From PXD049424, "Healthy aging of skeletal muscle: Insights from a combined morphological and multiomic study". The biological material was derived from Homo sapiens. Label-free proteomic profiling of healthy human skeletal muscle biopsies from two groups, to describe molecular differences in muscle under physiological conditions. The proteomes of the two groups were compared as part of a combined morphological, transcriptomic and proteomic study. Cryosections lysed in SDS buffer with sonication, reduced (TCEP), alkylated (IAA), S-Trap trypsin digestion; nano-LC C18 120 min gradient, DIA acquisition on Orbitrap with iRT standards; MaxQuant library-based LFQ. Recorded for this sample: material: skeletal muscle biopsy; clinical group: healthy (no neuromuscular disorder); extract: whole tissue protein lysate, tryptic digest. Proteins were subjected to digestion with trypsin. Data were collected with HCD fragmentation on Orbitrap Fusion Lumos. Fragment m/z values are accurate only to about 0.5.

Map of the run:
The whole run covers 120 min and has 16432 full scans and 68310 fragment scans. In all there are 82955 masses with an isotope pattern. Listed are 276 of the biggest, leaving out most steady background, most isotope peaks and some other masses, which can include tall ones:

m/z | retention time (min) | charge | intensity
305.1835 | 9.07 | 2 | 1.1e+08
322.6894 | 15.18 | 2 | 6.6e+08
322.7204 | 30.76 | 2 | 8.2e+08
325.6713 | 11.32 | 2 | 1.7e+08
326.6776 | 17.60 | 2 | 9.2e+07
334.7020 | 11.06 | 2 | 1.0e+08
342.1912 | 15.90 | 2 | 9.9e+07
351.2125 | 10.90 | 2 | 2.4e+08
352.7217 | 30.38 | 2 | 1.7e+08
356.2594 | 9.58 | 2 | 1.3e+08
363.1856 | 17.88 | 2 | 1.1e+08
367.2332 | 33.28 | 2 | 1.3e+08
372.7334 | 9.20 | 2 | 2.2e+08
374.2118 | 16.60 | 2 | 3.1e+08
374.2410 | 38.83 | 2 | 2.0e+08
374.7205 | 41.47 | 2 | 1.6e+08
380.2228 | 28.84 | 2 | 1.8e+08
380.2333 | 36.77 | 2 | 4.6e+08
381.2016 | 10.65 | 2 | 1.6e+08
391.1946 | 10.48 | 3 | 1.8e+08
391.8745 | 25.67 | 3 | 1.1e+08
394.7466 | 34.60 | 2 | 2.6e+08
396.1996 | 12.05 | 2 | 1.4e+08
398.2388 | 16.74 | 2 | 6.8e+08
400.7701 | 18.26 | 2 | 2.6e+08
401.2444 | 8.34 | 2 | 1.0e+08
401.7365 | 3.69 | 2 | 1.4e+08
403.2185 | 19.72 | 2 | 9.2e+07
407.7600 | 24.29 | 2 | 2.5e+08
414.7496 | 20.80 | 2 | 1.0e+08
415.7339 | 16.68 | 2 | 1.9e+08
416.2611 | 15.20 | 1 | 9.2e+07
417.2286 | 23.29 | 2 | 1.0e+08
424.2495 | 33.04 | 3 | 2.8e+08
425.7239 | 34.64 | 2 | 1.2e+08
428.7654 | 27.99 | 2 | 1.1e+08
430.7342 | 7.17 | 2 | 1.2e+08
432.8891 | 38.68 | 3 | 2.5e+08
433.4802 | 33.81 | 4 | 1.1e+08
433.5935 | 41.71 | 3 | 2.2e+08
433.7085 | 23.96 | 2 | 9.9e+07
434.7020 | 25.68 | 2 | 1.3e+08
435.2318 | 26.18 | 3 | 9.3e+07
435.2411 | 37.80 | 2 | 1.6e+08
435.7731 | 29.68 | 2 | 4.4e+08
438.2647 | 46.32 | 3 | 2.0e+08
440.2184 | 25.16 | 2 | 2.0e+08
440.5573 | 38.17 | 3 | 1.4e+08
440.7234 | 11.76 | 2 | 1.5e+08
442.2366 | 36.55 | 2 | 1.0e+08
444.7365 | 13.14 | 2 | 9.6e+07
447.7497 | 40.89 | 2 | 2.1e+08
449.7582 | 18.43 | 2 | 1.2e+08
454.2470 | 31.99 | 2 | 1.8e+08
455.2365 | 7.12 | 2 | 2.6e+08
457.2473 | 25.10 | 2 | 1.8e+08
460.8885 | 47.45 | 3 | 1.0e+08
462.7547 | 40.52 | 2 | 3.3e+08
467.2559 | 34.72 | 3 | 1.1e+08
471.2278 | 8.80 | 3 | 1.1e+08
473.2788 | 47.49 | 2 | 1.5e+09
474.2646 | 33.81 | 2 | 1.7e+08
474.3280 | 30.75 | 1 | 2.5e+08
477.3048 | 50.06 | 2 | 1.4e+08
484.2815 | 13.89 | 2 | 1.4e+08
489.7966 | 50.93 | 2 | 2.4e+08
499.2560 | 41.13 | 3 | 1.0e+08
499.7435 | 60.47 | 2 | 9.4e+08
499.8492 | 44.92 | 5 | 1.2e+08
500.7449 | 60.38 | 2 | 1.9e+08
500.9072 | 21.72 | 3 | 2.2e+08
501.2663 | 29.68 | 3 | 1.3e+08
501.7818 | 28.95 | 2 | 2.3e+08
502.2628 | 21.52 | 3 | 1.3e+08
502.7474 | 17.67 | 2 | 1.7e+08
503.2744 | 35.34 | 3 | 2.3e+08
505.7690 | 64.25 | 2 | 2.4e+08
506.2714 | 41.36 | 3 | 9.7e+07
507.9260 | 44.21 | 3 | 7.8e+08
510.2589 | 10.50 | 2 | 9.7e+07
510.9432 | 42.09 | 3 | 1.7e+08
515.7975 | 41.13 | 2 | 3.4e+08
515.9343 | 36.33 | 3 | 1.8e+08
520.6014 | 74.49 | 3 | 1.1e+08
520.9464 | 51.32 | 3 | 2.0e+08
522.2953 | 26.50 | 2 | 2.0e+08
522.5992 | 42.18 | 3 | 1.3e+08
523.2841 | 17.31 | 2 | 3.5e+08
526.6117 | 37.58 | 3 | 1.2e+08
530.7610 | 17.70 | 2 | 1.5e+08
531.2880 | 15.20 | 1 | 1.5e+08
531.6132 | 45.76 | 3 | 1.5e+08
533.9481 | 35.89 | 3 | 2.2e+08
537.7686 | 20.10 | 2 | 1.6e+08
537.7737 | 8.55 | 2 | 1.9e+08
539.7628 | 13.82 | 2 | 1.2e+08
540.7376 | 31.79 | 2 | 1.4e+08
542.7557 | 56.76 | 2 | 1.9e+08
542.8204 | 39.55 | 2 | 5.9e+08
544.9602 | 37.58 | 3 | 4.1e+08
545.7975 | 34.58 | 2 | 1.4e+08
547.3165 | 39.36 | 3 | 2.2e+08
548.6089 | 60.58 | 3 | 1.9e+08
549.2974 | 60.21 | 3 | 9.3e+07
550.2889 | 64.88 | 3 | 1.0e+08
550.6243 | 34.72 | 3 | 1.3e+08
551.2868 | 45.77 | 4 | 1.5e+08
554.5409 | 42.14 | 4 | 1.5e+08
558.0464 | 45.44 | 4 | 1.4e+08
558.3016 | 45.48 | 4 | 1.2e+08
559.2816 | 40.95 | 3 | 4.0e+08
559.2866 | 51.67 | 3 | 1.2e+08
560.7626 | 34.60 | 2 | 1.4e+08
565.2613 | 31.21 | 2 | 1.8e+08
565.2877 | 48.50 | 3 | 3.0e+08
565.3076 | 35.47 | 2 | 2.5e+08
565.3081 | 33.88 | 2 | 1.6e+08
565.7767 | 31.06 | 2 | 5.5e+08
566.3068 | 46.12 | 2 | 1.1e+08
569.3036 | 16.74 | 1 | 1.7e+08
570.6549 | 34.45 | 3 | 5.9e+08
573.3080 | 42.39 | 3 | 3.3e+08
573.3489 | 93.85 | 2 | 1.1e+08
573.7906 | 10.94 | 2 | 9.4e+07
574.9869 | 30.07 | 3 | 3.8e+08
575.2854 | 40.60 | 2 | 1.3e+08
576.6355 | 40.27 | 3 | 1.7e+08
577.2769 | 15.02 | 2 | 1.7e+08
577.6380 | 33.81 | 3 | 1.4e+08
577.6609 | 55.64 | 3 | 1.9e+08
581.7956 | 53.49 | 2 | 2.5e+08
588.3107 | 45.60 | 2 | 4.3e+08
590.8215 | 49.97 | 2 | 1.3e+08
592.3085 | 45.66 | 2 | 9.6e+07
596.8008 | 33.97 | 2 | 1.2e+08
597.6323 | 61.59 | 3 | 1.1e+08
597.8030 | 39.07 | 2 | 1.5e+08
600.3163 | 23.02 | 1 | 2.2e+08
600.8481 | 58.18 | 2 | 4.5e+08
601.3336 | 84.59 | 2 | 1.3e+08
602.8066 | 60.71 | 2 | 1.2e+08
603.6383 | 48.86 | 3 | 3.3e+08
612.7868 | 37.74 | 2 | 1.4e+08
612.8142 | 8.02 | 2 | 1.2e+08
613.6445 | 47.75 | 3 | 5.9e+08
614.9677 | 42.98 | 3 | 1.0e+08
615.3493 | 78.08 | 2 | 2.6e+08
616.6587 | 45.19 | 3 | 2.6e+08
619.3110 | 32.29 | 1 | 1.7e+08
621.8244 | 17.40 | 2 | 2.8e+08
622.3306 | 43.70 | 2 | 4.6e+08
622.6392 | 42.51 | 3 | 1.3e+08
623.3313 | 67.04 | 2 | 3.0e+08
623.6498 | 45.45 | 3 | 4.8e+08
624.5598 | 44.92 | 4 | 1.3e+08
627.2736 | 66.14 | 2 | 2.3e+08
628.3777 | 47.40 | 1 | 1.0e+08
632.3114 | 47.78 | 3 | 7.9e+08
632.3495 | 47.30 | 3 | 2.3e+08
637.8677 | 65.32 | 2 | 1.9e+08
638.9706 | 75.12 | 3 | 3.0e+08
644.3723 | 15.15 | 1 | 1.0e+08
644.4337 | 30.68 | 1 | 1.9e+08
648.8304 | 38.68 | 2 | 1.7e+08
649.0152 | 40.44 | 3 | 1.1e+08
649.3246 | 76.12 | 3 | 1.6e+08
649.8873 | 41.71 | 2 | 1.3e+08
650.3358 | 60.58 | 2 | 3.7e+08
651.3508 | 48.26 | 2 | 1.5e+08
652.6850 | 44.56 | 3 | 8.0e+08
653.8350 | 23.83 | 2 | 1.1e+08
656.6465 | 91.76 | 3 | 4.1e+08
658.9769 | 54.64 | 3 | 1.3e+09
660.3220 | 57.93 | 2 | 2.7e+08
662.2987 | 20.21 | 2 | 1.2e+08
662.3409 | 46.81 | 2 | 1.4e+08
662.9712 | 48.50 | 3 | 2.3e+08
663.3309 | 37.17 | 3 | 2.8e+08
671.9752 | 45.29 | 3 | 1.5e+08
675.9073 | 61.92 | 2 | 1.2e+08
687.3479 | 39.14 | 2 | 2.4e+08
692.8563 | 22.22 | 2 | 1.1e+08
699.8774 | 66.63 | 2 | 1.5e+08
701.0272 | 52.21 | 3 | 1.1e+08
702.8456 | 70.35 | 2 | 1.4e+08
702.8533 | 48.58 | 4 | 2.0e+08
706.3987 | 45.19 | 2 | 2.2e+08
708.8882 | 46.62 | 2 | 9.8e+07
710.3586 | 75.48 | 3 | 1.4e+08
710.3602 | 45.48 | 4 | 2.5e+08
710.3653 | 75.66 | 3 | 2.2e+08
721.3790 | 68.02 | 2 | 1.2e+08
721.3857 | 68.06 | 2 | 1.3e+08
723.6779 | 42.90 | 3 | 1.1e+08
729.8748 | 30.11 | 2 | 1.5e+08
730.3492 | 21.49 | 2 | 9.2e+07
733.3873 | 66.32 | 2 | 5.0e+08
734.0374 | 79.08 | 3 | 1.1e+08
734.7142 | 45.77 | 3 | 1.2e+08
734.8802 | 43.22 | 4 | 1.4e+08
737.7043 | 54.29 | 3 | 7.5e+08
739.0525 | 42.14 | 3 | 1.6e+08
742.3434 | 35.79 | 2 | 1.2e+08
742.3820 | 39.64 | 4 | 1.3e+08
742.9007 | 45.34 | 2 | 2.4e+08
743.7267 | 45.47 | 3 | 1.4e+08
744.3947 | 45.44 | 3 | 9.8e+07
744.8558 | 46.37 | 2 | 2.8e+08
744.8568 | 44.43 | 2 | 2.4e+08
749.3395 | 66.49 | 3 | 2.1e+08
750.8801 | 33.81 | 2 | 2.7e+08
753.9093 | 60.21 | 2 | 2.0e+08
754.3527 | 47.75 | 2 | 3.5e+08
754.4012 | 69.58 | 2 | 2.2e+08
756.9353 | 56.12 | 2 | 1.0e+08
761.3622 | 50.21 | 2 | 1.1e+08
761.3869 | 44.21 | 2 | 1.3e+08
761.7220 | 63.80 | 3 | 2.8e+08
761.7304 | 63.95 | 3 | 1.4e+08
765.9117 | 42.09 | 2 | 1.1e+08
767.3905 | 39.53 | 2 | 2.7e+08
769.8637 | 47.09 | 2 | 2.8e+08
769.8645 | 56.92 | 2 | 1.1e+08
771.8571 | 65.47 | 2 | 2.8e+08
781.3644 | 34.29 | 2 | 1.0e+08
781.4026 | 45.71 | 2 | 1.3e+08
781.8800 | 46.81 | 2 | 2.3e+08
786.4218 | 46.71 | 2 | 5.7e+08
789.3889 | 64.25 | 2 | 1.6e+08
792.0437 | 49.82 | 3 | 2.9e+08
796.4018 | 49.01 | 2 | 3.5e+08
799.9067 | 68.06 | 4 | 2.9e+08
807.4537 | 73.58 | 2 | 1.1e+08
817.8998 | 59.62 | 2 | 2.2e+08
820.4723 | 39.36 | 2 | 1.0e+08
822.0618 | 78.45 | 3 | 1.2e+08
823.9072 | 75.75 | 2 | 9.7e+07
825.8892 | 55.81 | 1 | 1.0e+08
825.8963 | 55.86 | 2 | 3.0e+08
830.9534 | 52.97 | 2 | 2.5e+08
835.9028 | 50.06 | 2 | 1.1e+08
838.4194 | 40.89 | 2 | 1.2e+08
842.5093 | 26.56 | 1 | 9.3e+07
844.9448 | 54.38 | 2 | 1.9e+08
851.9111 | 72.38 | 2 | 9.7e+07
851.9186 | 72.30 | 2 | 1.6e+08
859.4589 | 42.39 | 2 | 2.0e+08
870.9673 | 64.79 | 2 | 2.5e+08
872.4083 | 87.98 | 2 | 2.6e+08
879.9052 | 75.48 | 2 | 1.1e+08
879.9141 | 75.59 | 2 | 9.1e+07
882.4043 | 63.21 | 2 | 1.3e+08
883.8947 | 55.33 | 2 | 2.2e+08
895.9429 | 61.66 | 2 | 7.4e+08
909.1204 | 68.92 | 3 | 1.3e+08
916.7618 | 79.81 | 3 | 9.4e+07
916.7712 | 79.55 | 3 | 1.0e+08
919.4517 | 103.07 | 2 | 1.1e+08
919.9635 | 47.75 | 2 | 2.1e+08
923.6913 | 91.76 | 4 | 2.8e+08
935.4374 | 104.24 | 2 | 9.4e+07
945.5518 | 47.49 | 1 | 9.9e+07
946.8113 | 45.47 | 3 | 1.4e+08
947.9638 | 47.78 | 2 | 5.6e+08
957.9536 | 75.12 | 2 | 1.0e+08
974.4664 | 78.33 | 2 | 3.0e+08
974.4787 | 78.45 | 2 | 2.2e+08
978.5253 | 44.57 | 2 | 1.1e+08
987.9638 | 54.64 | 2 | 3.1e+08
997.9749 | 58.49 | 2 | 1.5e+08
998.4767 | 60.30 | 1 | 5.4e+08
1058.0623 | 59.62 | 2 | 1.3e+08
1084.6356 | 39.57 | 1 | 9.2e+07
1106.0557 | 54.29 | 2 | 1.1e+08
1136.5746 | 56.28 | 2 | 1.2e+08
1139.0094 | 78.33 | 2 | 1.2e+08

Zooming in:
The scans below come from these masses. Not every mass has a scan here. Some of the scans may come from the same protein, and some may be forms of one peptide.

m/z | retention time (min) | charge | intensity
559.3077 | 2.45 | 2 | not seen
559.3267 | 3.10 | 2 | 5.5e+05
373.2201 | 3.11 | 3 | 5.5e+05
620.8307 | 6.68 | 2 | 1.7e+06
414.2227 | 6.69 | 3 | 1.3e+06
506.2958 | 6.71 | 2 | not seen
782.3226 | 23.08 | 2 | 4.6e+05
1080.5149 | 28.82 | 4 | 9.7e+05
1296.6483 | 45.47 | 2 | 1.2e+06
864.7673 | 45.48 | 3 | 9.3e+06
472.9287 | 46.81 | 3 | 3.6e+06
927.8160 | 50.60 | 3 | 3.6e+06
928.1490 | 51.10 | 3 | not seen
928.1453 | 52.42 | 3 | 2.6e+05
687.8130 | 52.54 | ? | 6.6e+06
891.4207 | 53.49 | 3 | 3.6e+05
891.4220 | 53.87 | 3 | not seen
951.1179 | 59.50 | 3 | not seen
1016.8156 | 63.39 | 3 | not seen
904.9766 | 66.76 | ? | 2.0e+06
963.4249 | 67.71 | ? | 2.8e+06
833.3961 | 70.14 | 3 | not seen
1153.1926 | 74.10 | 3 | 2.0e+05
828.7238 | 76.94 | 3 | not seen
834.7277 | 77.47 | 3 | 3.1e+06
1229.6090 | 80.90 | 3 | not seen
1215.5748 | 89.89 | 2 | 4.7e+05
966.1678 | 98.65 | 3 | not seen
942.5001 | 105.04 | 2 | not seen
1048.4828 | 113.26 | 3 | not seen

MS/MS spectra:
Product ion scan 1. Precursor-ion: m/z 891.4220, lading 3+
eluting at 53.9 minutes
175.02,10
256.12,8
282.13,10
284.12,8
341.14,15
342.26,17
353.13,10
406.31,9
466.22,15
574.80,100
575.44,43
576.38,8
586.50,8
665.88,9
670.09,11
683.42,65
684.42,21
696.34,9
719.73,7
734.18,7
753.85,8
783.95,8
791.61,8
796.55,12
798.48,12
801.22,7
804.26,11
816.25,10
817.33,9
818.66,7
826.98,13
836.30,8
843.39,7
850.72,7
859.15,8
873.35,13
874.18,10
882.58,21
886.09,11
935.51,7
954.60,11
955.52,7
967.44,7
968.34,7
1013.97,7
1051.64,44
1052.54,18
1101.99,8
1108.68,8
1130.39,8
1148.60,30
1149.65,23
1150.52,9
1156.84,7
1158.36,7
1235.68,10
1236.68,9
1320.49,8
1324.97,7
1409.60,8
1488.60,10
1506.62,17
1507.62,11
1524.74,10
Potential peptides: {"EAGTT(ph)PAKDEEEVSPPSALPPGLGSR": "90%", "EAGT(ph)TPAKDEEEVSPPSALPPGLGSR": "10%"}
Localization is not certain.
Source protein: Isoform 4 of Myosin-binding protein C, slow-type (MYBPC1, Q00872-4) (or a close relative)
Identified fragments for the first candidate:
175.02  y1
341.14  b4-H2O
342.26  y7(2+)
574.80  y12(2+)
586.50  y6
670.09  b12(2+)
683.42  y7
684.42  y7 M+1
753.85  b14-H2O(2+)
796.55  y8
836.30  b8
859.15  prec-H3PO4(3+)
954.60  y10
955.52  y10 M+1
1051.64  y11
1052.54  y11 M+1
1108.68  y22-H3PO4(2+)
1148.60  y12
1149.65  y12 M+1
1235.68  y13
1320.49  b12-H2O
1506.62  b14-H2O
1507.62  b14-H2O M+1
1524.74  b14

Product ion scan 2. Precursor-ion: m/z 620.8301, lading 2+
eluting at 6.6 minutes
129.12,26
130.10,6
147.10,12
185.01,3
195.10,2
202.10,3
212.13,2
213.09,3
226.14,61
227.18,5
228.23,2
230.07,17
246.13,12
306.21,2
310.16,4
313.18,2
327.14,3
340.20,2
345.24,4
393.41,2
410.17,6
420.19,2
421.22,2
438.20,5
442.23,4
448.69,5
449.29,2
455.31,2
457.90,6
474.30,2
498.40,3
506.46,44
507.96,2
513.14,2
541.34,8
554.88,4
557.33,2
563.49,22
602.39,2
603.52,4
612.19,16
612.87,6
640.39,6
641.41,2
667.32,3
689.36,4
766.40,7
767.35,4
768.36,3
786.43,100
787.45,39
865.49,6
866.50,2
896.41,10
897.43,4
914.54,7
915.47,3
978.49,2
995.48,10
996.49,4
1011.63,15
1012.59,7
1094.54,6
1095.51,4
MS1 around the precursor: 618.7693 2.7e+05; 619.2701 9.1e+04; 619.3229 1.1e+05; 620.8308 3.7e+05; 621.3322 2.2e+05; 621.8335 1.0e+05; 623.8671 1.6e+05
Potential peptides: {"DNPKPSQEVVK": "99%"}
Source protein: Histone-lysine N-methyltransferase SMYD1 (SMYD1, Q8NB12)
Identified fragments:
129.12  y1-H2O
147.10  y1
202.10  a2
212.13  b2-H2O
213.09  b2-NH3
230.07  b2
246.13  y2
310.16  b3-NH3
327.14  b3
345.24  y3
438.20  b4-NH3
455.31  b4
457.90  y8(2+)
474.30  y4
506.46  y9(2+)
563.49  y10(2+)
689.36  y6
767.35  b7
786.43  y7
787.45  y7 M+1
896.41  b8
914.54  y8
915.47  y8 M+1
978.49  b9-NH3
995.48  b9
996.49  b9 M+1
1011.63  y9
1012.59  y9 M+1
1094.54  b10
1095.51  b10 M+1

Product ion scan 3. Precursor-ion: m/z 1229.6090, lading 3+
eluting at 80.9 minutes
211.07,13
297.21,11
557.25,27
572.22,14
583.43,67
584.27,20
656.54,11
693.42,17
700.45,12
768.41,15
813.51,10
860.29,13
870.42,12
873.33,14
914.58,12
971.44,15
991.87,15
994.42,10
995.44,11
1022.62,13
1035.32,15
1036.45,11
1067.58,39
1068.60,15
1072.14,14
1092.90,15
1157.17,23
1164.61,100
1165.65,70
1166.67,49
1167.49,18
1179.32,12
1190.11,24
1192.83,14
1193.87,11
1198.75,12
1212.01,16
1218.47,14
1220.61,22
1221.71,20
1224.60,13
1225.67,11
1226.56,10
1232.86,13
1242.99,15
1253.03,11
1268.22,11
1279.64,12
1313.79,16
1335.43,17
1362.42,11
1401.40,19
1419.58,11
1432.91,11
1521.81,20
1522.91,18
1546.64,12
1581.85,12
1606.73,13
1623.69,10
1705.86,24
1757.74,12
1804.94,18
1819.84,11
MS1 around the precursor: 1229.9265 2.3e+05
Potential peptides: unknown

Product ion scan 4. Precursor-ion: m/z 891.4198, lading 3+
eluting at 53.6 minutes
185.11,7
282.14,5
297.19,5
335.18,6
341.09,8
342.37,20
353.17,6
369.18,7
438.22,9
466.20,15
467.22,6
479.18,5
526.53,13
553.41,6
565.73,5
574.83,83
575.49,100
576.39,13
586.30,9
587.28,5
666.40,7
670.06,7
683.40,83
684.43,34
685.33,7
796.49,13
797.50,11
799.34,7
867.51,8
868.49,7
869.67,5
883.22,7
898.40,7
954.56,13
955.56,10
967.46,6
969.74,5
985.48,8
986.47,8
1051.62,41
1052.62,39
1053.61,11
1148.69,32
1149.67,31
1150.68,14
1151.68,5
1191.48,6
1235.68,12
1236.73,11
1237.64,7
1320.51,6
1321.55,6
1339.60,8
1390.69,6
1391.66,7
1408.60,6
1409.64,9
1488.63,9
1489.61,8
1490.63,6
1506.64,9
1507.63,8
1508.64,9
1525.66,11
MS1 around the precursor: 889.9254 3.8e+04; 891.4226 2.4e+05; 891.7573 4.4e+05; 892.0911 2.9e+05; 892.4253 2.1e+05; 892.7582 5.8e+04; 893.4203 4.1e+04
The same precursor as scan 1 and at about the same time. Shared peaks include that scan's y7, y7(2+), y8, y10, y11, y12, y12(2+) and y13.
Potential peptides: {"EAGTT(ph)PAKDEEEVSPPSALPPGLGSR": "75%", "EAGT(ph)TPAKDEEEVSPPSALPPGLGSR": "15%"}
Localization is not certain.
Source protein: Isoform 4 of Myosin-binding protein C, slow-type (MYBPC1, Q00872-4) (or a close relative)
Identified fragments for the first candidate:
341.09  b4-H2O
342.37  y7(2+)
526.53  y11(2+)
574.83  y12(2+)
586.30  y6
666.40  y7-NH3
683.40  y7
684.43  y7 M+1
796.49  y8
867.51  y9
954.56  y10
986.47  b19-H2O(2+)
1051.62  y11
1148.69  y12
1191.48  b11-H2O
1235.68  y13
1320.51  b12-H2O
1321.55  b12-NH3
1339.60  b13-H3PO4
1409.64  a13
1506.64  b14-H2O
1507.63  b14-H2O M+1

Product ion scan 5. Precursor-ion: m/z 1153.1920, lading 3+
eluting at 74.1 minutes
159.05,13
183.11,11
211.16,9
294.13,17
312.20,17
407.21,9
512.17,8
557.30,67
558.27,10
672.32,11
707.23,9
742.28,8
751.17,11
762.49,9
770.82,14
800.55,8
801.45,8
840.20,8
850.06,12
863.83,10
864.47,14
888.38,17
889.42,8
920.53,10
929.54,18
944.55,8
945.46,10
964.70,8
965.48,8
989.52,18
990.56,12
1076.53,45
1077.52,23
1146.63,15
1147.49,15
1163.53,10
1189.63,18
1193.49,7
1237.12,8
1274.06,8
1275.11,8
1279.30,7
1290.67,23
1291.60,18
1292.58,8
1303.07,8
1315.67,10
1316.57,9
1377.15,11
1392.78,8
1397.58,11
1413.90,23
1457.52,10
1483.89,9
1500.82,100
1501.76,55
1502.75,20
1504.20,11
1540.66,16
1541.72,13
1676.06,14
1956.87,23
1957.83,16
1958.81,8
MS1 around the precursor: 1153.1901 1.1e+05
Potential peptides: {"KFCAGGSYVGEDCP[+15.9949]Q[-17.0265]WMVPITISTSEDPNQAK": "35%"}
Source protein: Puromycin-sensitive aminopeptidase (NPEPPS, P55786), if the peptide is right
Identified fragments:
159.05  immonium W
557.30  y5
558.27  y5 M+1
672.32  y6
751.17  y14(2+)
800.55  y15(2+)
801.45  y7
864.47  b16(2+)
888.38  y8
889.42  y8 M+1
989.52  y9
990.56  y9 M+1
1076.53  y10
1077.52  y10 M+1
1189.63  y11
1290.67  y12
1291.60  y12 M+1
1500.82  y14
1501.76  y14 M+1
1540.66  y29(2+)

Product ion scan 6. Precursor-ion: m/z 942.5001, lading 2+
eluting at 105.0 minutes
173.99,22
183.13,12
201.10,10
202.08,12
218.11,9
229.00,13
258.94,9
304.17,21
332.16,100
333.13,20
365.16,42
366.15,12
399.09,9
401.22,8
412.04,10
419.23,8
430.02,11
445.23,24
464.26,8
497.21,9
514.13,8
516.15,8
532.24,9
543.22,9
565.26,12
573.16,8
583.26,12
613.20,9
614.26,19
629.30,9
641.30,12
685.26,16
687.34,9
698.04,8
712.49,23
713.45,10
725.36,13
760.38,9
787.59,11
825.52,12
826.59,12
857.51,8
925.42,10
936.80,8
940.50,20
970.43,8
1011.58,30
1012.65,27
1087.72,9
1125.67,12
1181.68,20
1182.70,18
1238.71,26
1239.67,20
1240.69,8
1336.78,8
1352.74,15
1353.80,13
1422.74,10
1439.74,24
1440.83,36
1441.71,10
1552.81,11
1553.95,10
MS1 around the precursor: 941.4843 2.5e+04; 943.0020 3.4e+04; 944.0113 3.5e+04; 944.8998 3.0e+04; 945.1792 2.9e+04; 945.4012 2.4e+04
Potential peptides: {"LW(diox)ISNGGLADIFTVFAK": "90%"}
Source protein: Very long-chain specific acyl-CoA dehydrogenase, mitochondrial (ACADVL, P49748)
Identified fragments:
201.10  y2-NH3
218.11  y2
304.17  a2
332.16  b2
365.16  y3
366.15  y3 M+1
445.23  b3
464.26  y4
532.24  b4
565.26  y5
629.30  b5-NH3
685.26  b6-H2O
712.49  y6
713.45  y6 M+1
760.38  b7
825.52  y7
940.50  y8
1011.58  y9
1181.68  y11
1182.70  y11 M+1
1238.71  y12
1239.67  y12 M+1
1352.74  y13
1353.80  y13 M+1
1422.74  y14-NH3
1439.74  y14
1552.81  y15
1553.95  y15 M+1

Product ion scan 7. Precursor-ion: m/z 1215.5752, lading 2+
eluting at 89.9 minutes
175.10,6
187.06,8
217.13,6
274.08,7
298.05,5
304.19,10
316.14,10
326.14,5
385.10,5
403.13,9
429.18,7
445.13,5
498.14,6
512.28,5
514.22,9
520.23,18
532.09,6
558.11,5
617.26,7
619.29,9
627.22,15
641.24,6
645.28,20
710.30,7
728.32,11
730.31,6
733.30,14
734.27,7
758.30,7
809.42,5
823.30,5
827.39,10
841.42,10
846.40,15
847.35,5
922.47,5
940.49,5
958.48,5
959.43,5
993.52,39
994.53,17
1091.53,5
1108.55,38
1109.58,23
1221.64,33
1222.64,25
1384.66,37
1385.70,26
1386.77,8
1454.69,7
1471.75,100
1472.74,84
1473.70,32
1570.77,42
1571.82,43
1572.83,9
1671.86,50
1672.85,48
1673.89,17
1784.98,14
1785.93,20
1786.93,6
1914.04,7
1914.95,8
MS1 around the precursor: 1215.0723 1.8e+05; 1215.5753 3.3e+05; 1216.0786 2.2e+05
Potential peptides: {"ISEGEELTVSYIDFLNVSEER with an M+1 precursor": "45%"}
Source protein: Histone-lysine N-methyltransferase SMYD1 (SMYD1, Q8NB12), if the peptide is right
Identified fragments:
175.10  y1
304.19  y2
498.14  b5-H2O
520.23  y4
617.26  a6
619.29  y5
627.22  b6-H2O
645.28  b6
730.31  a7
733.30  y6
734.27  y6 M+1
758.30  b7
827.39  y14-H2O(2+)
841.42  b8-H2O
846.40  y7
847.35  y7 M+1
940.49  b9-H2O
958.48  b9
993.52  y8
994.53  y8 M+1
1091.53  y9-NH3
1108.55  y9
1109.58  y9 M+1
1221.64  y10
1222.64  y10 M+1
1384.66  y11
1385.70  y11 M+1
1454.69  y12-NH3
1471.75  y12
1472.74  y12 M+1
1570.77  y13
1571.82  y13 M+1
1671.86  y14
1672.85  y14 M+1
1784.98  y15
1914.04  y16
1914.95  y16 M+1

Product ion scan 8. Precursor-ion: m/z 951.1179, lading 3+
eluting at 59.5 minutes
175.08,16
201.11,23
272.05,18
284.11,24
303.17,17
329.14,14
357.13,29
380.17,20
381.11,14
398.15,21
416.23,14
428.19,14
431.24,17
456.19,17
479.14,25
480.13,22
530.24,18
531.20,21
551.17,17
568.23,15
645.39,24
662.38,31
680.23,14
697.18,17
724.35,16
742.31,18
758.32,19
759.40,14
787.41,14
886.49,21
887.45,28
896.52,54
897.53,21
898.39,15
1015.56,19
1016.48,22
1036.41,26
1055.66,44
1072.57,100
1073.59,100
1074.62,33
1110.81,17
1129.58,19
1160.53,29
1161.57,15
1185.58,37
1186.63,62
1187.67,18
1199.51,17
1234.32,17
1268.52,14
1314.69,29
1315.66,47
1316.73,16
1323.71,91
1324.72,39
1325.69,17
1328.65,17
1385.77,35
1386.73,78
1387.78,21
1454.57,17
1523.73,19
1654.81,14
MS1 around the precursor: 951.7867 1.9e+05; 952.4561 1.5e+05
Potential peptides: {"EAALN(deam)NQPMQVMAEPSNEPSPALFHK": "40%", "EAALNNQ(deam)PMQVMAEPSNEPSPALFHK": "25%", "EAALNN(deam)QPMQVMAEPSNEPSPALFHK": "25%"}
Localization is not certain.
Source protein: Histone-lysine N-methyltransferase SMYD1 (SMYD1, Q8NB12)
Identified fragments for the first candidate:
201.11  b2
272.05  b3
284.11  y2
357.13  a4 or y6(2+)
431.24  y3
662.38  y12(2+)
724.35  b7-H2O
742.31  b7
896.52  y8
897.53  y8 M+1
1055.66  y19(2+)
1234.32  y22(2+)
1323.71  y12
1324.72  y12 M+1
1328.65  b12
1523.73  y14
1654.81  y15

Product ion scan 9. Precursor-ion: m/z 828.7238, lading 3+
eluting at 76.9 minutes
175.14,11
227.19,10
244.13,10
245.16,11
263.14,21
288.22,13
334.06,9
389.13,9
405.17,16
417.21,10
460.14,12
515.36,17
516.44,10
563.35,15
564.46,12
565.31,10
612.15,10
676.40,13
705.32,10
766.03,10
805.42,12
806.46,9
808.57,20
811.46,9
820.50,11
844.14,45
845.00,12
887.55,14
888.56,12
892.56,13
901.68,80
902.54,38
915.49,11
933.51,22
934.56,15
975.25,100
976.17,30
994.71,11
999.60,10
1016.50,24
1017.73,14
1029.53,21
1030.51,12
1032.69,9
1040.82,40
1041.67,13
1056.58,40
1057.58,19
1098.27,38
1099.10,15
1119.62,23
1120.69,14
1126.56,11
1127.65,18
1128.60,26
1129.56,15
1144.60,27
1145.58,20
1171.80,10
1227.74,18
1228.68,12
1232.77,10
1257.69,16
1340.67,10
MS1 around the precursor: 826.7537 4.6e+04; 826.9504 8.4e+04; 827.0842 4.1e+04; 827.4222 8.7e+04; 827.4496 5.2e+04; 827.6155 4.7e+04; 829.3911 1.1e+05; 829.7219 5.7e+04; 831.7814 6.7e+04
Potential peptides: {"AAFDMFDAD(-h2o)GGGDISVKELGTVMR": "60%", "AAFDMFDADGGGD(-h2o)ISVKELGTVMR": "25%"}
Localization is not certain.
Source protein: Troponin C, skeletal muscle (TNNC2, P02585)
Identified fragments for the first candidate:
175.14  y1
288.22  y2-H2O
405.17  y3 or b4
563.35  y5
676.40  y6
805.42  y7
808.57  y16(2+)
844.14  y17(2+)
901.68  y18(2+)
915.49  y8-H2O
933.51  y8
934.56  y8 M+1
975.25  y19(2+)
1032.69  y9
1040.82  y20(2+) or b21(2+)
1098.27  y21(2+)
1119.62  y10
1120.69  y10 M+1
1171.80  y22(2+)
1232.77  y11

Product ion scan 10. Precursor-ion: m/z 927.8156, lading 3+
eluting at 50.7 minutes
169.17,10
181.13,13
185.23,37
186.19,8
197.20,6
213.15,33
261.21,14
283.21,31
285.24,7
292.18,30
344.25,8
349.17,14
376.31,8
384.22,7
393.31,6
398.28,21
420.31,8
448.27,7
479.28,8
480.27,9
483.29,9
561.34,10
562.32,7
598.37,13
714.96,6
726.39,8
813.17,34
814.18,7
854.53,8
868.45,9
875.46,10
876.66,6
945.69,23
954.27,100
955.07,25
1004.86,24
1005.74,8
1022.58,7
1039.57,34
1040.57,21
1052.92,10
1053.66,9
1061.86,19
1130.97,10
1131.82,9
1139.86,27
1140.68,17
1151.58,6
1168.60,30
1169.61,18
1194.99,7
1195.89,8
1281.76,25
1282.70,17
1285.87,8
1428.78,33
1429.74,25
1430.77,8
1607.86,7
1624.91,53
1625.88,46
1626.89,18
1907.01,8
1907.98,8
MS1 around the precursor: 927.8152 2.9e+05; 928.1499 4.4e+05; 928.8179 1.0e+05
Potential peptides: {"VIYQGVNTPGQPVFLEGQQQSLHNK": "99%"}
Source protein: Isoform 4 of Myosin-binding protein C, slow-type (MYBPC1, Q00872-4) (or a close relative)
Identified fragments:
185.23  a2
213.15  b2
261.21  y2
376.31  b3
398.28  y3
561.34  b5
598.37  y5
714.96  y12(2+)
726.39  y6
813.17  y14(2+)
854.53  y7
868.45  y15-NH3(2+) or y15-H2O(2+)
875.46  b8
876.66  b8 M+1
954.27  y17(2+)
1004.86  y18(2+)
1022.58  y9-NH3
1039.57  y9
1040.57  y9 M+1
1061.86  y19(2+)
1139.86  y21(2+)
1151.58  y10-NH3
1168.60  y10
1169.61  y10 M+1
1281.76  y11
1282.70  y11 M+1
1428.78  y12
1429.74  y12 M+1
1607.86  y14-NH3
1624.91  y14
1625.88  y14 M+1
1907.01  y17
1907.98  y17 M+1

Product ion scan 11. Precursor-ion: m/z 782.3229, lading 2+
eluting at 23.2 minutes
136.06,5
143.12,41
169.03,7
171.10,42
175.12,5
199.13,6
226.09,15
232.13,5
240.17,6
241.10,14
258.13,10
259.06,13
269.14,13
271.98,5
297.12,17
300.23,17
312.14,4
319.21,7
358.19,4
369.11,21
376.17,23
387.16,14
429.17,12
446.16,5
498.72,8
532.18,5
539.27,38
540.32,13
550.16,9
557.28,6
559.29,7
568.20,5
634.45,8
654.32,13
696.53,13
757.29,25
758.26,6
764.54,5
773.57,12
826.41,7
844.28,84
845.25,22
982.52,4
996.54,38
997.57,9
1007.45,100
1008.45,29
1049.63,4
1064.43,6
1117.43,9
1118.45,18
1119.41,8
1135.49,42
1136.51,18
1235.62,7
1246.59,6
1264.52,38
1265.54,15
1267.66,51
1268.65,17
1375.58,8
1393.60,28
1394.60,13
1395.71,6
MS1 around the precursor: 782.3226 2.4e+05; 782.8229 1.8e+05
Potential peptides: {"AVEEQYSCDYGSGR": "90%"}
Source protein: Solute carrier family 25 member 3 (SLC25A3, Q00325)
Identified fragments:
136.06  immonium Y
143.12  a2
171.10  b2
175.12  y1
232.13  y2
300.23  b3
319.21  y3
358.19  y4-H2O
376.17  y4
429.17  b4
539.27  y5
557.28  b5
559.29  y10-H2O(2+)
568.20  y10(2+)
654.32  y6
757.29  y7
758.26  y7 M+1
773.57  prec-H2O(2+)
826.41  y8-H2O
844.28  y8
845.25  y8 M+1
1007.45  y9
1008.45  y9 M+1
1117.43  y10-H2O
1118.45  y10-NH3
1119.41  y10-NH3 M+1
1135.49  y10
1136.51  y10 M+1
1246.59  y11-H2O
1264.52  y11
1265.54  y11 M+1
1375.58  y12-H2O
1393.60  y12
1394.60  y12 M+1

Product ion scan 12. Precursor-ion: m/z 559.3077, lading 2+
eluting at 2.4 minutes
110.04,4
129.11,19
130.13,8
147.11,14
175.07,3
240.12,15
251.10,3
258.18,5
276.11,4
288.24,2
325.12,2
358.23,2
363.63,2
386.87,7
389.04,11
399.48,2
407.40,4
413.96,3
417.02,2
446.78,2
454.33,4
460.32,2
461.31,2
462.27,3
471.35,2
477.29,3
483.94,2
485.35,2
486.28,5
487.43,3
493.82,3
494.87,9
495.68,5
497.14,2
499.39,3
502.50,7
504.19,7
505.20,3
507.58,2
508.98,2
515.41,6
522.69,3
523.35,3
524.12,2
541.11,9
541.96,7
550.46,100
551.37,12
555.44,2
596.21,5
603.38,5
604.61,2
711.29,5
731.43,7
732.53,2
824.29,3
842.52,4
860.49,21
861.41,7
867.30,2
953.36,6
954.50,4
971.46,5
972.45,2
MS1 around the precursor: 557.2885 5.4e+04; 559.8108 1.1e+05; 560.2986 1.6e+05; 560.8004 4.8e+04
Potential peptides: {"EKEKVDLEK": "99%"}
Source protein: Isoform 3 of Aspartyl/asparaginyl beta-hydroxylase (ASPH, Q12797-3)
Identified fragments:
129.11  y1-H2O
147.11  y1
240.12  b2-H2O
276.11  y2
389.04  y3
494.87  y8(2+)
504.19  y4
505.20  y4 M+1
515.41  b4
550.46  prec-H2O(2+)
603.38  y5
711.29  b6-H2O
731.43  y6
732.53  y6 M+1
860.49  y7
861.41  y7 M+1
971.46  b8
972.45  b8 M+1

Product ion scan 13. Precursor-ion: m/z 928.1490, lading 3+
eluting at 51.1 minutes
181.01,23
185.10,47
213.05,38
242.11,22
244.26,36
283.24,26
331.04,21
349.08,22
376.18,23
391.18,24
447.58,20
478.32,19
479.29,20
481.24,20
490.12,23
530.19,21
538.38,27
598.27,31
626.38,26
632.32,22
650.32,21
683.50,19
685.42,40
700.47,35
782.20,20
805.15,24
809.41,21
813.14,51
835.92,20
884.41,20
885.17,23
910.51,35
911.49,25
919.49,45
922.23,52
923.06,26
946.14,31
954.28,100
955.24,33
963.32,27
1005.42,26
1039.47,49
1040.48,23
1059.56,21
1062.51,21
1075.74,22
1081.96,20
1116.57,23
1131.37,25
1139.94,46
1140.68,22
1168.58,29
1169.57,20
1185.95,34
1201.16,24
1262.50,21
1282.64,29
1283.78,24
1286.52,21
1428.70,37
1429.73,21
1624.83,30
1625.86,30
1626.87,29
Potential peptides: {"VIYQGVNTPGQPVFLEGQQQSLHNK with an M+1 precursor": "65%", "VIYQGVNTPGQPVFLEGQQQ(deam)SLHNK": "5%", "VIYQGVNTPGQPVFLEGQQ(deam)QSLHNK": "5%", "VIYQGVNTPGQPVFLEGQ(deam)QQSLHNK": "5%"}
Source protein: Isoform 4 of Myosin-binding protein C, slow-type (MYBPC1, Q00872-4) (or a close relative), if the peptide is right
Identified fragments for the first candidate:
185.10  a2
213.05  b2
376.18  b3
598.27  y5
632.32  a6
813.14  y14(2+)
954.28  y17(2+)
1039.47  y9
1040.48  y9 M+1
1139.94  y21(2+)
1168.58  y10
1169.57  y10 M+1
1428.70  y12
1429.73  y12 M+1
1624.83  y14
1625.86  y14 M+1

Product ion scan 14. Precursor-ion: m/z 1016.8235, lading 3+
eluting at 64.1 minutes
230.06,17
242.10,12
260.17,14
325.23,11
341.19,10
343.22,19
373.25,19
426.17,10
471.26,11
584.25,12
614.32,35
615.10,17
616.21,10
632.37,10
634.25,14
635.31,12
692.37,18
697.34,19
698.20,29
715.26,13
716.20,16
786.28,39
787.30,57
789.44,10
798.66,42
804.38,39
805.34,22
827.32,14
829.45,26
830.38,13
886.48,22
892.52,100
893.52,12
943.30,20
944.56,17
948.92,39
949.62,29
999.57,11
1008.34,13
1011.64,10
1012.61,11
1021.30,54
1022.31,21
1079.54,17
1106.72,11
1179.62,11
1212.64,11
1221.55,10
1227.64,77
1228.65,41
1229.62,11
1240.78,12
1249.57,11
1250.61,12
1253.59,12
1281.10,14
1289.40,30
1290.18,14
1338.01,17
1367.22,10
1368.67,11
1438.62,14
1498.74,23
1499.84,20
Potential peptides: {"GFPGPP(ox)GPDGLP(ox)GSMGPP(ox)GTPSVDHGFLVTR": "20%", "GFP(ox)GPPGPDGLP(ox)GSMGPP(ox)GTPSVDHGFLVTR": "10%"}
Localization is not certain.
Source protein: Collagen alpha-1(IV) chain (COL4A1, P02462), if the peptide is right
Identified fragments for the first candidate:
341.19  b4-H2O
471.26  y4-NH3
614.32  y11(2+)
692.37  y6
789.44  y15-H2O(2+)
798.66  y15(2+)
829.45  y7
830.38  y7 M+1
892.52  y17(2+)
944.56  y8
948.92  y29(3+)
1008.34  b11
1021.30  y20(2+)
1227.64  y11
1228.65  y11 M+1
1240.78  y25(2+)
1281.10  b27(2+)
1368.67  y13-NH3
1498.74  y14
1499.84  y14 M+1

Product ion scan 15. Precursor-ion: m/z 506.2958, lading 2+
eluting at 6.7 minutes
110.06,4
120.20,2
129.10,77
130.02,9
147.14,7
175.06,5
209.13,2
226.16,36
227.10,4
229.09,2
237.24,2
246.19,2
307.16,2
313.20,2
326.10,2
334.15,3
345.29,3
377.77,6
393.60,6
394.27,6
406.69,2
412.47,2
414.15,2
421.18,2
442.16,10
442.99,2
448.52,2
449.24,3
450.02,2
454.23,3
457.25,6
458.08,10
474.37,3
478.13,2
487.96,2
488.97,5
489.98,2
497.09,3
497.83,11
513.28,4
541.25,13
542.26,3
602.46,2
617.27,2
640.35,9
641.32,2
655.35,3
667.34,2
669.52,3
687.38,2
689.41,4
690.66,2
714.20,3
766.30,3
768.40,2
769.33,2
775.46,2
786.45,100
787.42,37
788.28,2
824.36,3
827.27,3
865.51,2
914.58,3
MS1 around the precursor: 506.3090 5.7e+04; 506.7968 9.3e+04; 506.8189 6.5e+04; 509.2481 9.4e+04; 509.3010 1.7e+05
Against scan 2, this peptide measures about 229.07 Da lighter. The peaks in common include that scan's y1, y2, y3, y4, y6, y7, y8 and y8(2+). Moved by the same mass: that scan's b4 to 226.16 (b2 here), b8 to 667.34 (b6 here), b9 to 766.30 (b7 here), b10 to 865.51 (b8 here).
Potential peptides: {"PKPSQEVVK": "99%"}
Source protein: Histone-lysine N-methyltransferase SMYD1 (SMYD1, Q8NB12)
Identified fragments:
129.10  y1-H2O
147.14  y1
226.16  b2
246.19  y2
345.29  y3
457.25  y4-NH3
458.08  y8(2+)
474.37  y4
602.46  y5
667.34  b6
689.41  y6
766.30  b7
768.40  y7-H2O
786.45  y7
787.42  y7 M+1
865.51  b8
914.58  y8

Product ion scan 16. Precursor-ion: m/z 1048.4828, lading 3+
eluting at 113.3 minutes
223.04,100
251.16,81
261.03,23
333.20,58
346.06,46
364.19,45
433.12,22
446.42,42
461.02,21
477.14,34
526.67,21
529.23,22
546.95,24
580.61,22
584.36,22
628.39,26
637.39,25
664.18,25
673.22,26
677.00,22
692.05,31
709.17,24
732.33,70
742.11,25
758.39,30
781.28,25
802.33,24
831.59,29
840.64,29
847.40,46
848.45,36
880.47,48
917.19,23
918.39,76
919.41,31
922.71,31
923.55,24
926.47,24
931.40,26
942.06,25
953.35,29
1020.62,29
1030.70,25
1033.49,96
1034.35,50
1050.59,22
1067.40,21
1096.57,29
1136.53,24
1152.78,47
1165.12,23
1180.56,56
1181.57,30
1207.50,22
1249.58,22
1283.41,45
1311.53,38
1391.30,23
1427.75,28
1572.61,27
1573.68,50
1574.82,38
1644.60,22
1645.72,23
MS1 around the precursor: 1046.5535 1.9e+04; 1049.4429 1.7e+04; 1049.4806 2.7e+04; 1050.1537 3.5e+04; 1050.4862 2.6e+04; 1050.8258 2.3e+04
Potential peptides: {"SYLSEEMIAEFKAAFDMFDADGGGDISVK": "99%"}
Source protein: Troponin C, skeletal muscle (TNNC2, P02585)
Identified fragments:
223.04  a2
251.16  b2
333.20  y3
364.19  b3
433.12  b4-H2O
446.42  y4
709.17  b6
732.33  y8
847.40  y9
917.19  b16(2+)
918.39  y10
919.41  y10 M+1
922.71  y18(2+)
953.35  b8
1033.49  y11
1034.35  y11 M+1
1136.53  b10-NH3
1152.78  y22(2+)
1180.56  y12
1181.57  y12 M+1
1311.53  y13
1573.68  y15
1574.82  y15 M+1
1644.60  y16
1645.72  y16 M+1

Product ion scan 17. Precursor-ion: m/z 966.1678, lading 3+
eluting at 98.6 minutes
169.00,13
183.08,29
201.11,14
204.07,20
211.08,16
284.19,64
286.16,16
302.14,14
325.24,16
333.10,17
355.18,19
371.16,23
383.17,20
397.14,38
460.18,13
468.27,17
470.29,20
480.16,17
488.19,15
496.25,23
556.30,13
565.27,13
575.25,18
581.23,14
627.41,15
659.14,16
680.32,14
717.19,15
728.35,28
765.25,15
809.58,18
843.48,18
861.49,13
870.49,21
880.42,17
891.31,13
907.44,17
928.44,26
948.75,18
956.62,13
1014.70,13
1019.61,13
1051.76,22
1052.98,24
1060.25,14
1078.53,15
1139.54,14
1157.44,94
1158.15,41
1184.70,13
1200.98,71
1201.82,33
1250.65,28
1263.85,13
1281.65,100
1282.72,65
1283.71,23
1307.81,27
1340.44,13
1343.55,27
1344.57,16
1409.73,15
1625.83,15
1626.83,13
Potential peptides: {"LPADVSPINYSLCLKPDLLDFTFEGK with an M+1 precursor": "75%", "LPADVSPIN[+0.9840]YSLCLKPDLLDFTFEGK": "10%"}
Deamidation and a 13C precursor both add about 1 Da.
Source protein: Puromycin-sensitive aminopeptidase (NPEPPS, P55786)
Identified fragments for the first candidate:
183.08  a2
204.07  y2
211.08  b2
333.10  y3
397.14  b4
468.27  a5
480.16  y4
496.25  b5
565.27  b6-H2O
581.23  y5
680.32  b7
728.35  y6
843.48  y7
907.44  b9
928.44  y25(3+)
1139.54  b11-H2O
1157.44  y20(2+) or b11
1158.15  b21(2+)
1200.98  y21(2+)
1281.65  y11
1282.72  y11 M+1
1307.81  y23(2+)
1343.55  y24(2+)
1409.73  y12
1625.83  y14
1626.83  y14 M+1

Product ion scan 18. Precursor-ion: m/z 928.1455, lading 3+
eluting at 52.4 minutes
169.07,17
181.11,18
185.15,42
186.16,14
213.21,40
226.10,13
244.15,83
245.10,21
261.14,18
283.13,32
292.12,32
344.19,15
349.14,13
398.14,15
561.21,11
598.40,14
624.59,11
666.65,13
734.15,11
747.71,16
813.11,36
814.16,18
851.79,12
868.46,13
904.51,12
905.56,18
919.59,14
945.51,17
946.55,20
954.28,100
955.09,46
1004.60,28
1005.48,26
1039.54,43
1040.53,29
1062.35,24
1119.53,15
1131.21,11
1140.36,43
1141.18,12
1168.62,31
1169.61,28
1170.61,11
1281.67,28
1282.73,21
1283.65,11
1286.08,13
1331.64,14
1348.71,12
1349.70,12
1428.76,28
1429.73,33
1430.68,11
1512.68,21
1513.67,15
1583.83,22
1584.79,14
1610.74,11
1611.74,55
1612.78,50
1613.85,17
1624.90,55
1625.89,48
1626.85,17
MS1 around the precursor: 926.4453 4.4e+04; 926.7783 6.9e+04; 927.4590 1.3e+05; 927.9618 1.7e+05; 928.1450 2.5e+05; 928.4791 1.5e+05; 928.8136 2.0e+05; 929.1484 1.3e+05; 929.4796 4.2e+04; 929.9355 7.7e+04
Compared with scan 10, this peptide measures about 0.99 Da heavier. Recurring here: scan 10's y10, y11, y12, y14, y14(2+), y17(2+), y18(2+) and y19(2+).
Potential peptides: {"VIYQGVN(deam)TPGQPVFLEGQQQSLHNK": "80%", "VIYQGVNTPGQ(deam)PVFLEGQQQSLHNK": "5%"}
Localization is not certain.
Source protein: Isoform 4 of Myosin-binding protein C, slow-type (MYBPC1, Q00872-4) (or a close relative)
Identified fragments for the first candidate:
185.15  a2
213.21  b2
244.15  y2-NH3
261.14  y2
398.14  y3
561.21  b5
598.40  y5
813.11  y14(2+)
905.56  y16(2+)
954.28  y17(2+)
1004.60  y18(2+)
1039.54  y9
1040.53  y9 M+1
1062.35  y19(2+)
1131.21  y21-H2O(2+)
1140.36  y21(2+)
1168.62  y10
1169.61  y10 M+1
1281.67  y11
1282.73  y11 M+1
1286.08  y23(2+)
1428.76  y12
1624.90  y14
1625.89  y14 M+1

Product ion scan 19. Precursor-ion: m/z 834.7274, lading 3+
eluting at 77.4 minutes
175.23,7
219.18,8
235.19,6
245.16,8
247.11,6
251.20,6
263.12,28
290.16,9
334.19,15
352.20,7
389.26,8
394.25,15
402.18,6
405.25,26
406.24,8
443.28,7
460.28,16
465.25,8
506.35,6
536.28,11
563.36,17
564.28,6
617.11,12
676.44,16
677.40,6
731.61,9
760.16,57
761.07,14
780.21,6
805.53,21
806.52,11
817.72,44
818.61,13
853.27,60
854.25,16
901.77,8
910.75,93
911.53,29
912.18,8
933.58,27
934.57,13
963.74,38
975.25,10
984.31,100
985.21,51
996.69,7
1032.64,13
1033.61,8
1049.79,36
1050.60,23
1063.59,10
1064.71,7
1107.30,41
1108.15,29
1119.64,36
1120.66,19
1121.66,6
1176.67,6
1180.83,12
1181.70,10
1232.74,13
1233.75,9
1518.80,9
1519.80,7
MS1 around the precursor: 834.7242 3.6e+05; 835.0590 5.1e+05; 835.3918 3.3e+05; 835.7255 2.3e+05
Potential peptides: {"AAFDMFDADGGGDISVKELGTVMR": "99%"}
Source protein: Troponin C, skeletal muscle (TNNC2, P02585)
Identified fragments:
175.23  y1
290.16  b3
405.25  y3 or b4
506.35  y4
536.28  b5
563.36  y5
564.28  y5 M+1
617.11  y11(2+)
676.44  y6
677.40  y6 M+1
731.61  y14(2+)
760.16  y15(2+)
805.53  y7
806.52  y7 M+1
817.72  y16(2+)
853.27  y17(2+)
910.75  y18(2+)
933.58  y8
934.57  y8 M+1
975.25  y19-H2O(2+)
984.31  y19(2+) or b9
1032.64  y9
1033.61  y9 M+1
1049.79  y20(2+) or b21(2+)
1107.30  y21(2+)
1119.64  y10
1120.66  y10 M+1
1180.83  y22(2+)
1232.74  y11
1233.75  y11 M+1
1518.80  y15
1519.80  y15 M+1

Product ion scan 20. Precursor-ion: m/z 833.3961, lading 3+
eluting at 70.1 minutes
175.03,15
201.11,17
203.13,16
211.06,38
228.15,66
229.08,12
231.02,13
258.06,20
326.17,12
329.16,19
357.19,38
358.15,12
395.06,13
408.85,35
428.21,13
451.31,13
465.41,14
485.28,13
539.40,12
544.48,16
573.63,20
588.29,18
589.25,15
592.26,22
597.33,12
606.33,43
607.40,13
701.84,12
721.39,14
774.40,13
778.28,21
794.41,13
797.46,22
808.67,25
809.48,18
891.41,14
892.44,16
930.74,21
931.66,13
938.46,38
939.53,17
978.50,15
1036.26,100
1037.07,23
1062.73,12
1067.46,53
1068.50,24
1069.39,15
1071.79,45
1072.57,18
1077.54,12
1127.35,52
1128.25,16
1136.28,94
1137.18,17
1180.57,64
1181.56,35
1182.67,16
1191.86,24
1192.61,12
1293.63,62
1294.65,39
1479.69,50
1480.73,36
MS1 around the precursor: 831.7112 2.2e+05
Potential peptides: {"VQEAPIDEHWIIECNDGVFQR": "90%"}
Source protein: Guanidinoacetate N-methyltransferase (GAMT, Q14353)
Identified fragments:
175.03  y1
228.15  b2
329.16  a3
357.19  b3
358.15  b3 M+1
428.21  b4
588.29  y5-H2O
606.33  y5
607.40  y5 M+1
721.39  y6
938.46  y8
939.53  y8 M+1
978.50  y16-H2O(2+)
1036.26  y17(2+)
1062.73  y18-H2O(2+)
1067.46  y9
1068.50  y9 M+1
1071.79  y18(2+)
1136.28  y19(2+)
1180.57  y10
1181.56  y10 M+1
1293.63  y11
1294.65  y11 M+1
1479.69  y12
1480.73  y12 M+1

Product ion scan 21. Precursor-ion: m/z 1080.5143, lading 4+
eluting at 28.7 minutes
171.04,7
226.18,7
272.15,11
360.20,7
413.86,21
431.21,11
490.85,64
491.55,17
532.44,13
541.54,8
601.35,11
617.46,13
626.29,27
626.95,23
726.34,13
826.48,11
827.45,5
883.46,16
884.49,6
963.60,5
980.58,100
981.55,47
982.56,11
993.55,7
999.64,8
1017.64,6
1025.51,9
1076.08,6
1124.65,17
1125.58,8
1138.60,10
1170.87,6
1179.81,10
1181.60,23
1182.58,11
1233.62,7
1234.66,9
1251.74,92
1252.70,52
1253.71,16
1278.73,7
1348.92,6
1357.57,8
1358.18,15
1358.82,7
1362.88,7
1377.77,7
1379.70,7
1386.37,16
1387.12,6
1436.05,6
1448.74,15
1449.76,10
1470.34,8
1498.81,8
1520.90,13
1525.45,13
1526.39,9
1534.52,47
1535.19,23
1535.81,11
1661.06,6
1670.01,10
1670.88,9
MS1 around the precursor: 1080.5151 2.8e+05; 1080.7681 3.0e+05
Potential peptides: unidentified

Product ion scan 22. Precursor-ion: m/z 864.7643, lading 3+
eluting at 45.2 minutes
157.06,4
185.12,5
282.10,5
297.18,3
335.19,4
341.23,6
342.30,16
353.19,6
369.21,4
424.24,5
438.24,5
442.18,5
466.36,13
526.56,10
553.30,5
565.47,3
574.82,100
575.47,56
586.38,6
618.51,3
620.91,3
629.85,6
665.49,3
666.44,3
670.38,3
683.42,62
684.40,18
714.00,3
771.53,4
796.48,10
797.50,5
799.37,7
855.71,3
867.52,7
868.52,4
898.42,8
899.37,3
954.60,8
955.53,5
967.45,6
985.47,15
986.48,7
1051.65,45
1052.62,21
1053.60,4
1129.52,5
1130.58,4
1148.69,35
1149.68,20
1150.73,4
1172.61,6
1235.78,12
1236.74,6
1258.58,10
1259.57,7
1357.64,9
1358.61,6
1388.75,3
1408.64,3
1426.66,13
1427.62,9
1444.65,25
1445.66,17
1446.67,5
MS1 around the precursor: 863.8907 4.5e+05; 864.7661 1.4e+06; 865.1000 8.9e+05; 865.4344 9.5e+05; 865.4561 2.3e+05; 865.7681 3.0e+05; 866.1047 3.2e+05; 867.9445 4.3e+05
Relative to scan 1, this peptide measures about 79.97 Da lighter. Recurring here: that scan's y7, y7(2+), y8, y10, y11, y12, y12(2+) and y13. Moved by the same mass, divided by the ion's charge: that scan's b12(2+) to 629.85, b14 to 1444.65.
Potential peptides: {"EAGTTPAKDEEEVSPPSALPPGLGSR": "90%"}
Source protein: Isoform 4 of Myosin-binding protein C, slow-type (MYBPC1, Q00872-4) (or a close relative)
Identified fragments:
157.06  y1-H2O
341.23  b4-H2O
342.30  y7(2+)
442.18  b5-H2O
526.56  y11(2+)
565.47  b11(2+)
574.82  y12(2+)
586.38  y6
618.51  y13(2+)
629.85  b12(2+)
665.49  y7-H2O
666.44  y7-NH3
670.38  b13-H2O(2+)
683.42  y7
684.40  y7 M+1
714.00  b14-H2O(2+)
771.53  b15(2+)
796.48  y8
797.50  y8 M+1
867.52  y9
868.52  y9 M+1
954.60  y10
1051.65  y11
1129.52  b11
1148.69  y12
1149.68  y12 M+1
1235.78  y13
1236.74  y13 M+1
1258.58  b12
1259.57  b12 M+1
1357.64  b13
1358.61  b13 M+1
1426.66  b14-H2O
1427.62  b14-H2O M+1
1444.65  b14
1445.66  b14 M+1

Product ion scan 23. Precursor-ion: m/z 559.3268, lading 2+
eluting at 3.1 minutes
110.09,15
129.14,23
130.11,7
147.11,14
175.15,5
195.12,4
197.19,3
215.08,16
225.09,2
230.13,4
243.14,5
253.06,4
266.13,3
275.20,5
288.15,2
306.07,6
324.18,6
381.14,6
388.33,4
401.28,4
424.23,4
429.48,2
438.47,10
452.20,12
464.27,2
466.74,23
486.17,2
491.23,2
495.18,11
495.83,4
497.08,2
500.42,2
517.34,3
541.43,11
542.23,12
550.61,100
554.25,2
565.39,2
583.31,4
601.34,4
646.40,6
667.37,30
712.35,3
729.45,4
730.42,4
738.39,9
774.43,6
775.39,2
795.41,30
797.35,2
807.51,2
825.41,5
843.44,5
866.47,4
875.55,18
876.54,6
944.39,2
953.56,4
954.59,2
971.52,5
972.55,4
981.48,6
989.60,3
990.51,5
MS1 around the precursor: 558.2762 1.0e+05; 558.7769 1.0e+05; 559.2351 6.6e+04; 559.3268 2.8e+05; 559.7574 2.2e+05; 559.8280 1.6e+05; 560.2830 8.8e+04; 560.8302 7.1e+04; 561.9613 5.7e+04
Potential peptides: {"ELTKEELKK": "99%"}
Source protein: Isoform 3 of Aspartyl/asparaginyl beta-hydroxylase (ASPH, Q12797-3)
Identified fragments:
129.14  y1-H2O
147.11  y1
215.08  a2
225.09  b2-H2O
243.14  b2
275.20  y2
388.33  y3
438.47  y7(2+)
495.18  y8(2+)
517.34  y4
550.61  prec-H2O(2+)
583.31  b5-H2O
601.34  b5
646.40  y5
712.35  b6-H2O
774.43  y6
775.39  y6 M+1
825.41  b7-H2O
843.44  b7
875.55  y7
876.54  y7 M+1
953.56  b8-H2O
971.52  b8
972.55  b8 M+1

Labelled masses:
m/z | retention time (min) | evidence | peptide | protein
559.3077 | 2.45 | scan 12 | EKEKVDLEK | ASPH
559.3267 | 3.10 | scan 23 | ELTKEELKK | ASPH
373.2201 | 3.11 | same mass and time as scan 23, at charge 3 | ELTKEELKK | ASPH
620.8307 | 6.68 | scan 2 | DNPKPSQEVVK | SMYD1
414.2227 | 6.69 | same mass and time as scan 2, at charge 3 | DNPKPSQEVVK | SMYD1
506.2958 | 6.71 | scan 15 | PKPSQEVVK | SMYD1
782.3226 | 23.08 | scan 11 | AVEEQYSCDYGSGR | SLC25A3
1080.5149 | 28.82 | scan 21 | unassigned | -
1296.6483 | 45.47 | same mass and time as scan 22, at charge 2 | EAGTTPAKDEEEVSPPSALPPGLGSR | MYBPC1 (or a close relative)
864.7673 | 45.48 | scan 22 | EAGTTPAKDEEEVSPPSALPPGLGSR | MYBPC1 (or a close relative)
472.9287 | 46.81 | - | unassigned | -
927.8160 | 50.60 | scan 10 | VIYQGVNTPGQPVFLEGQQQSLHNK | MYBPC1 (or a close relative)
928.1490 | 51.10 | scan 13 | VIYQGVNTPGQPVFLEGQQQSLHNK with an M+1 precursor (uncertain) | MYBPC1 (or a close relative), if the peptide is right
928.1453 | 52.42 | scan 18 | VIYQGVN(deam)TPGQPVFLEGQQQSLHNK (site uncertain) | MYBPC1 (or a close relative)
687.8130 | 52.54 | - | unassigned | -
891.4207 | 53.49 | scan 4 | EAGTT(ph)PAKDEEEVSPPSALPPGLGSR (site uncertain) | MYBPC1 (or a close relative)
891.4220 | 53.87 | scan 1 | EAGTT(ph)PAKDEEEVSPPSALPPGLGSR (site uncertain) | MYBPC1 (or a close relative)
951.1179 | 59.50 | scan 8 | EAALN(deam)NQPMQVMAEPSNEPSPALFHK (site uncertain) | SMYD1
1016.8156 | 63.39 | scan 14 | GFPGPP(ox)GPDGLP(ox)GSMGPP(ox)GTPSVDHGFLVTR (only a guess) | COL4A1, if the peptide is right
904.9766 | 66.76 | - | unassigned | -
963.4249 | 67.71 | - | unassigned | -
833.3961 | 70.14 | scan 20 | VQEAPIDEHWIIECNDGVFQR | GAMT
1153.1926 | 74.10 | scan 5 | KFCAGGSYVGEDCP[+15.9949]Q[-17.0265]WMVPITISTSEDPNQAK (only a guess) | NPEPPS, if the peptide is right
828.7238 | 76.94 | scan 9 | AAFDMFDAD(-h2o)GGGDISVKELGTVMR (site uncertain) | TNNC2
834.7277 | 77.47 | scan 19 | AAFDMFDADGGGDISVKELGTVMR | TNNC2
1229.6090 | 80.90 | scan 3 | unassigned | -
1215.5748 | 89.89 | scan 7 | ISEGEELTVSYIDFLNVSEER with an M+1 precursor (only a guess) | SMYD1, if the peptide is right
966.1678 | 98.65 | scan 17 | LPADVSPINYSLCLKPDLLDFTFEGK with an M+1 precursor (uncertain) | NPEPPS
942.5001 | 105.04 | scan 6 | LW(diox)ISNGGLADIFTVFAK | ACADVL
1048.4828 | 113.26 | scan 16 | SYLSEEMIAEFKAAFDMFDADGGGDISVK | TNNC2

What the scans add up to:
- Scans 1, 4, 10, 18 and 22: 2 peptides of Isoform 4 of Myosin-binding protein C, slow-type (MYBPC1, Q00872-4). These scans cover residues 27-52 and 1145-1169 of its 1171 residues. Each could also come from a close relative. Scan 13 may belong here too.
- Scans 2, 8 and 15: 3 peptides of Histone-lysine N-methyltransferase SMYD1 (SMYD1, Q8NB12). These scans cover residues 293-303 and 463-488 of its 490 residues. Scan 7 may belong here too.
- Scans 9, 16 and 19: 2 peptides of Troponin C, skeletal muscle (TNNC2, P02585). These scans cover residues 10-45 of its 160 residues.
- Scans 12 and 23: 2 peptides of Isoform 3 of Aspartyl/asparaginyl beta-hydroxylase (ASPH, Q12797-3). These scans cover residues 110-118 and 166-174 of its 225 residues.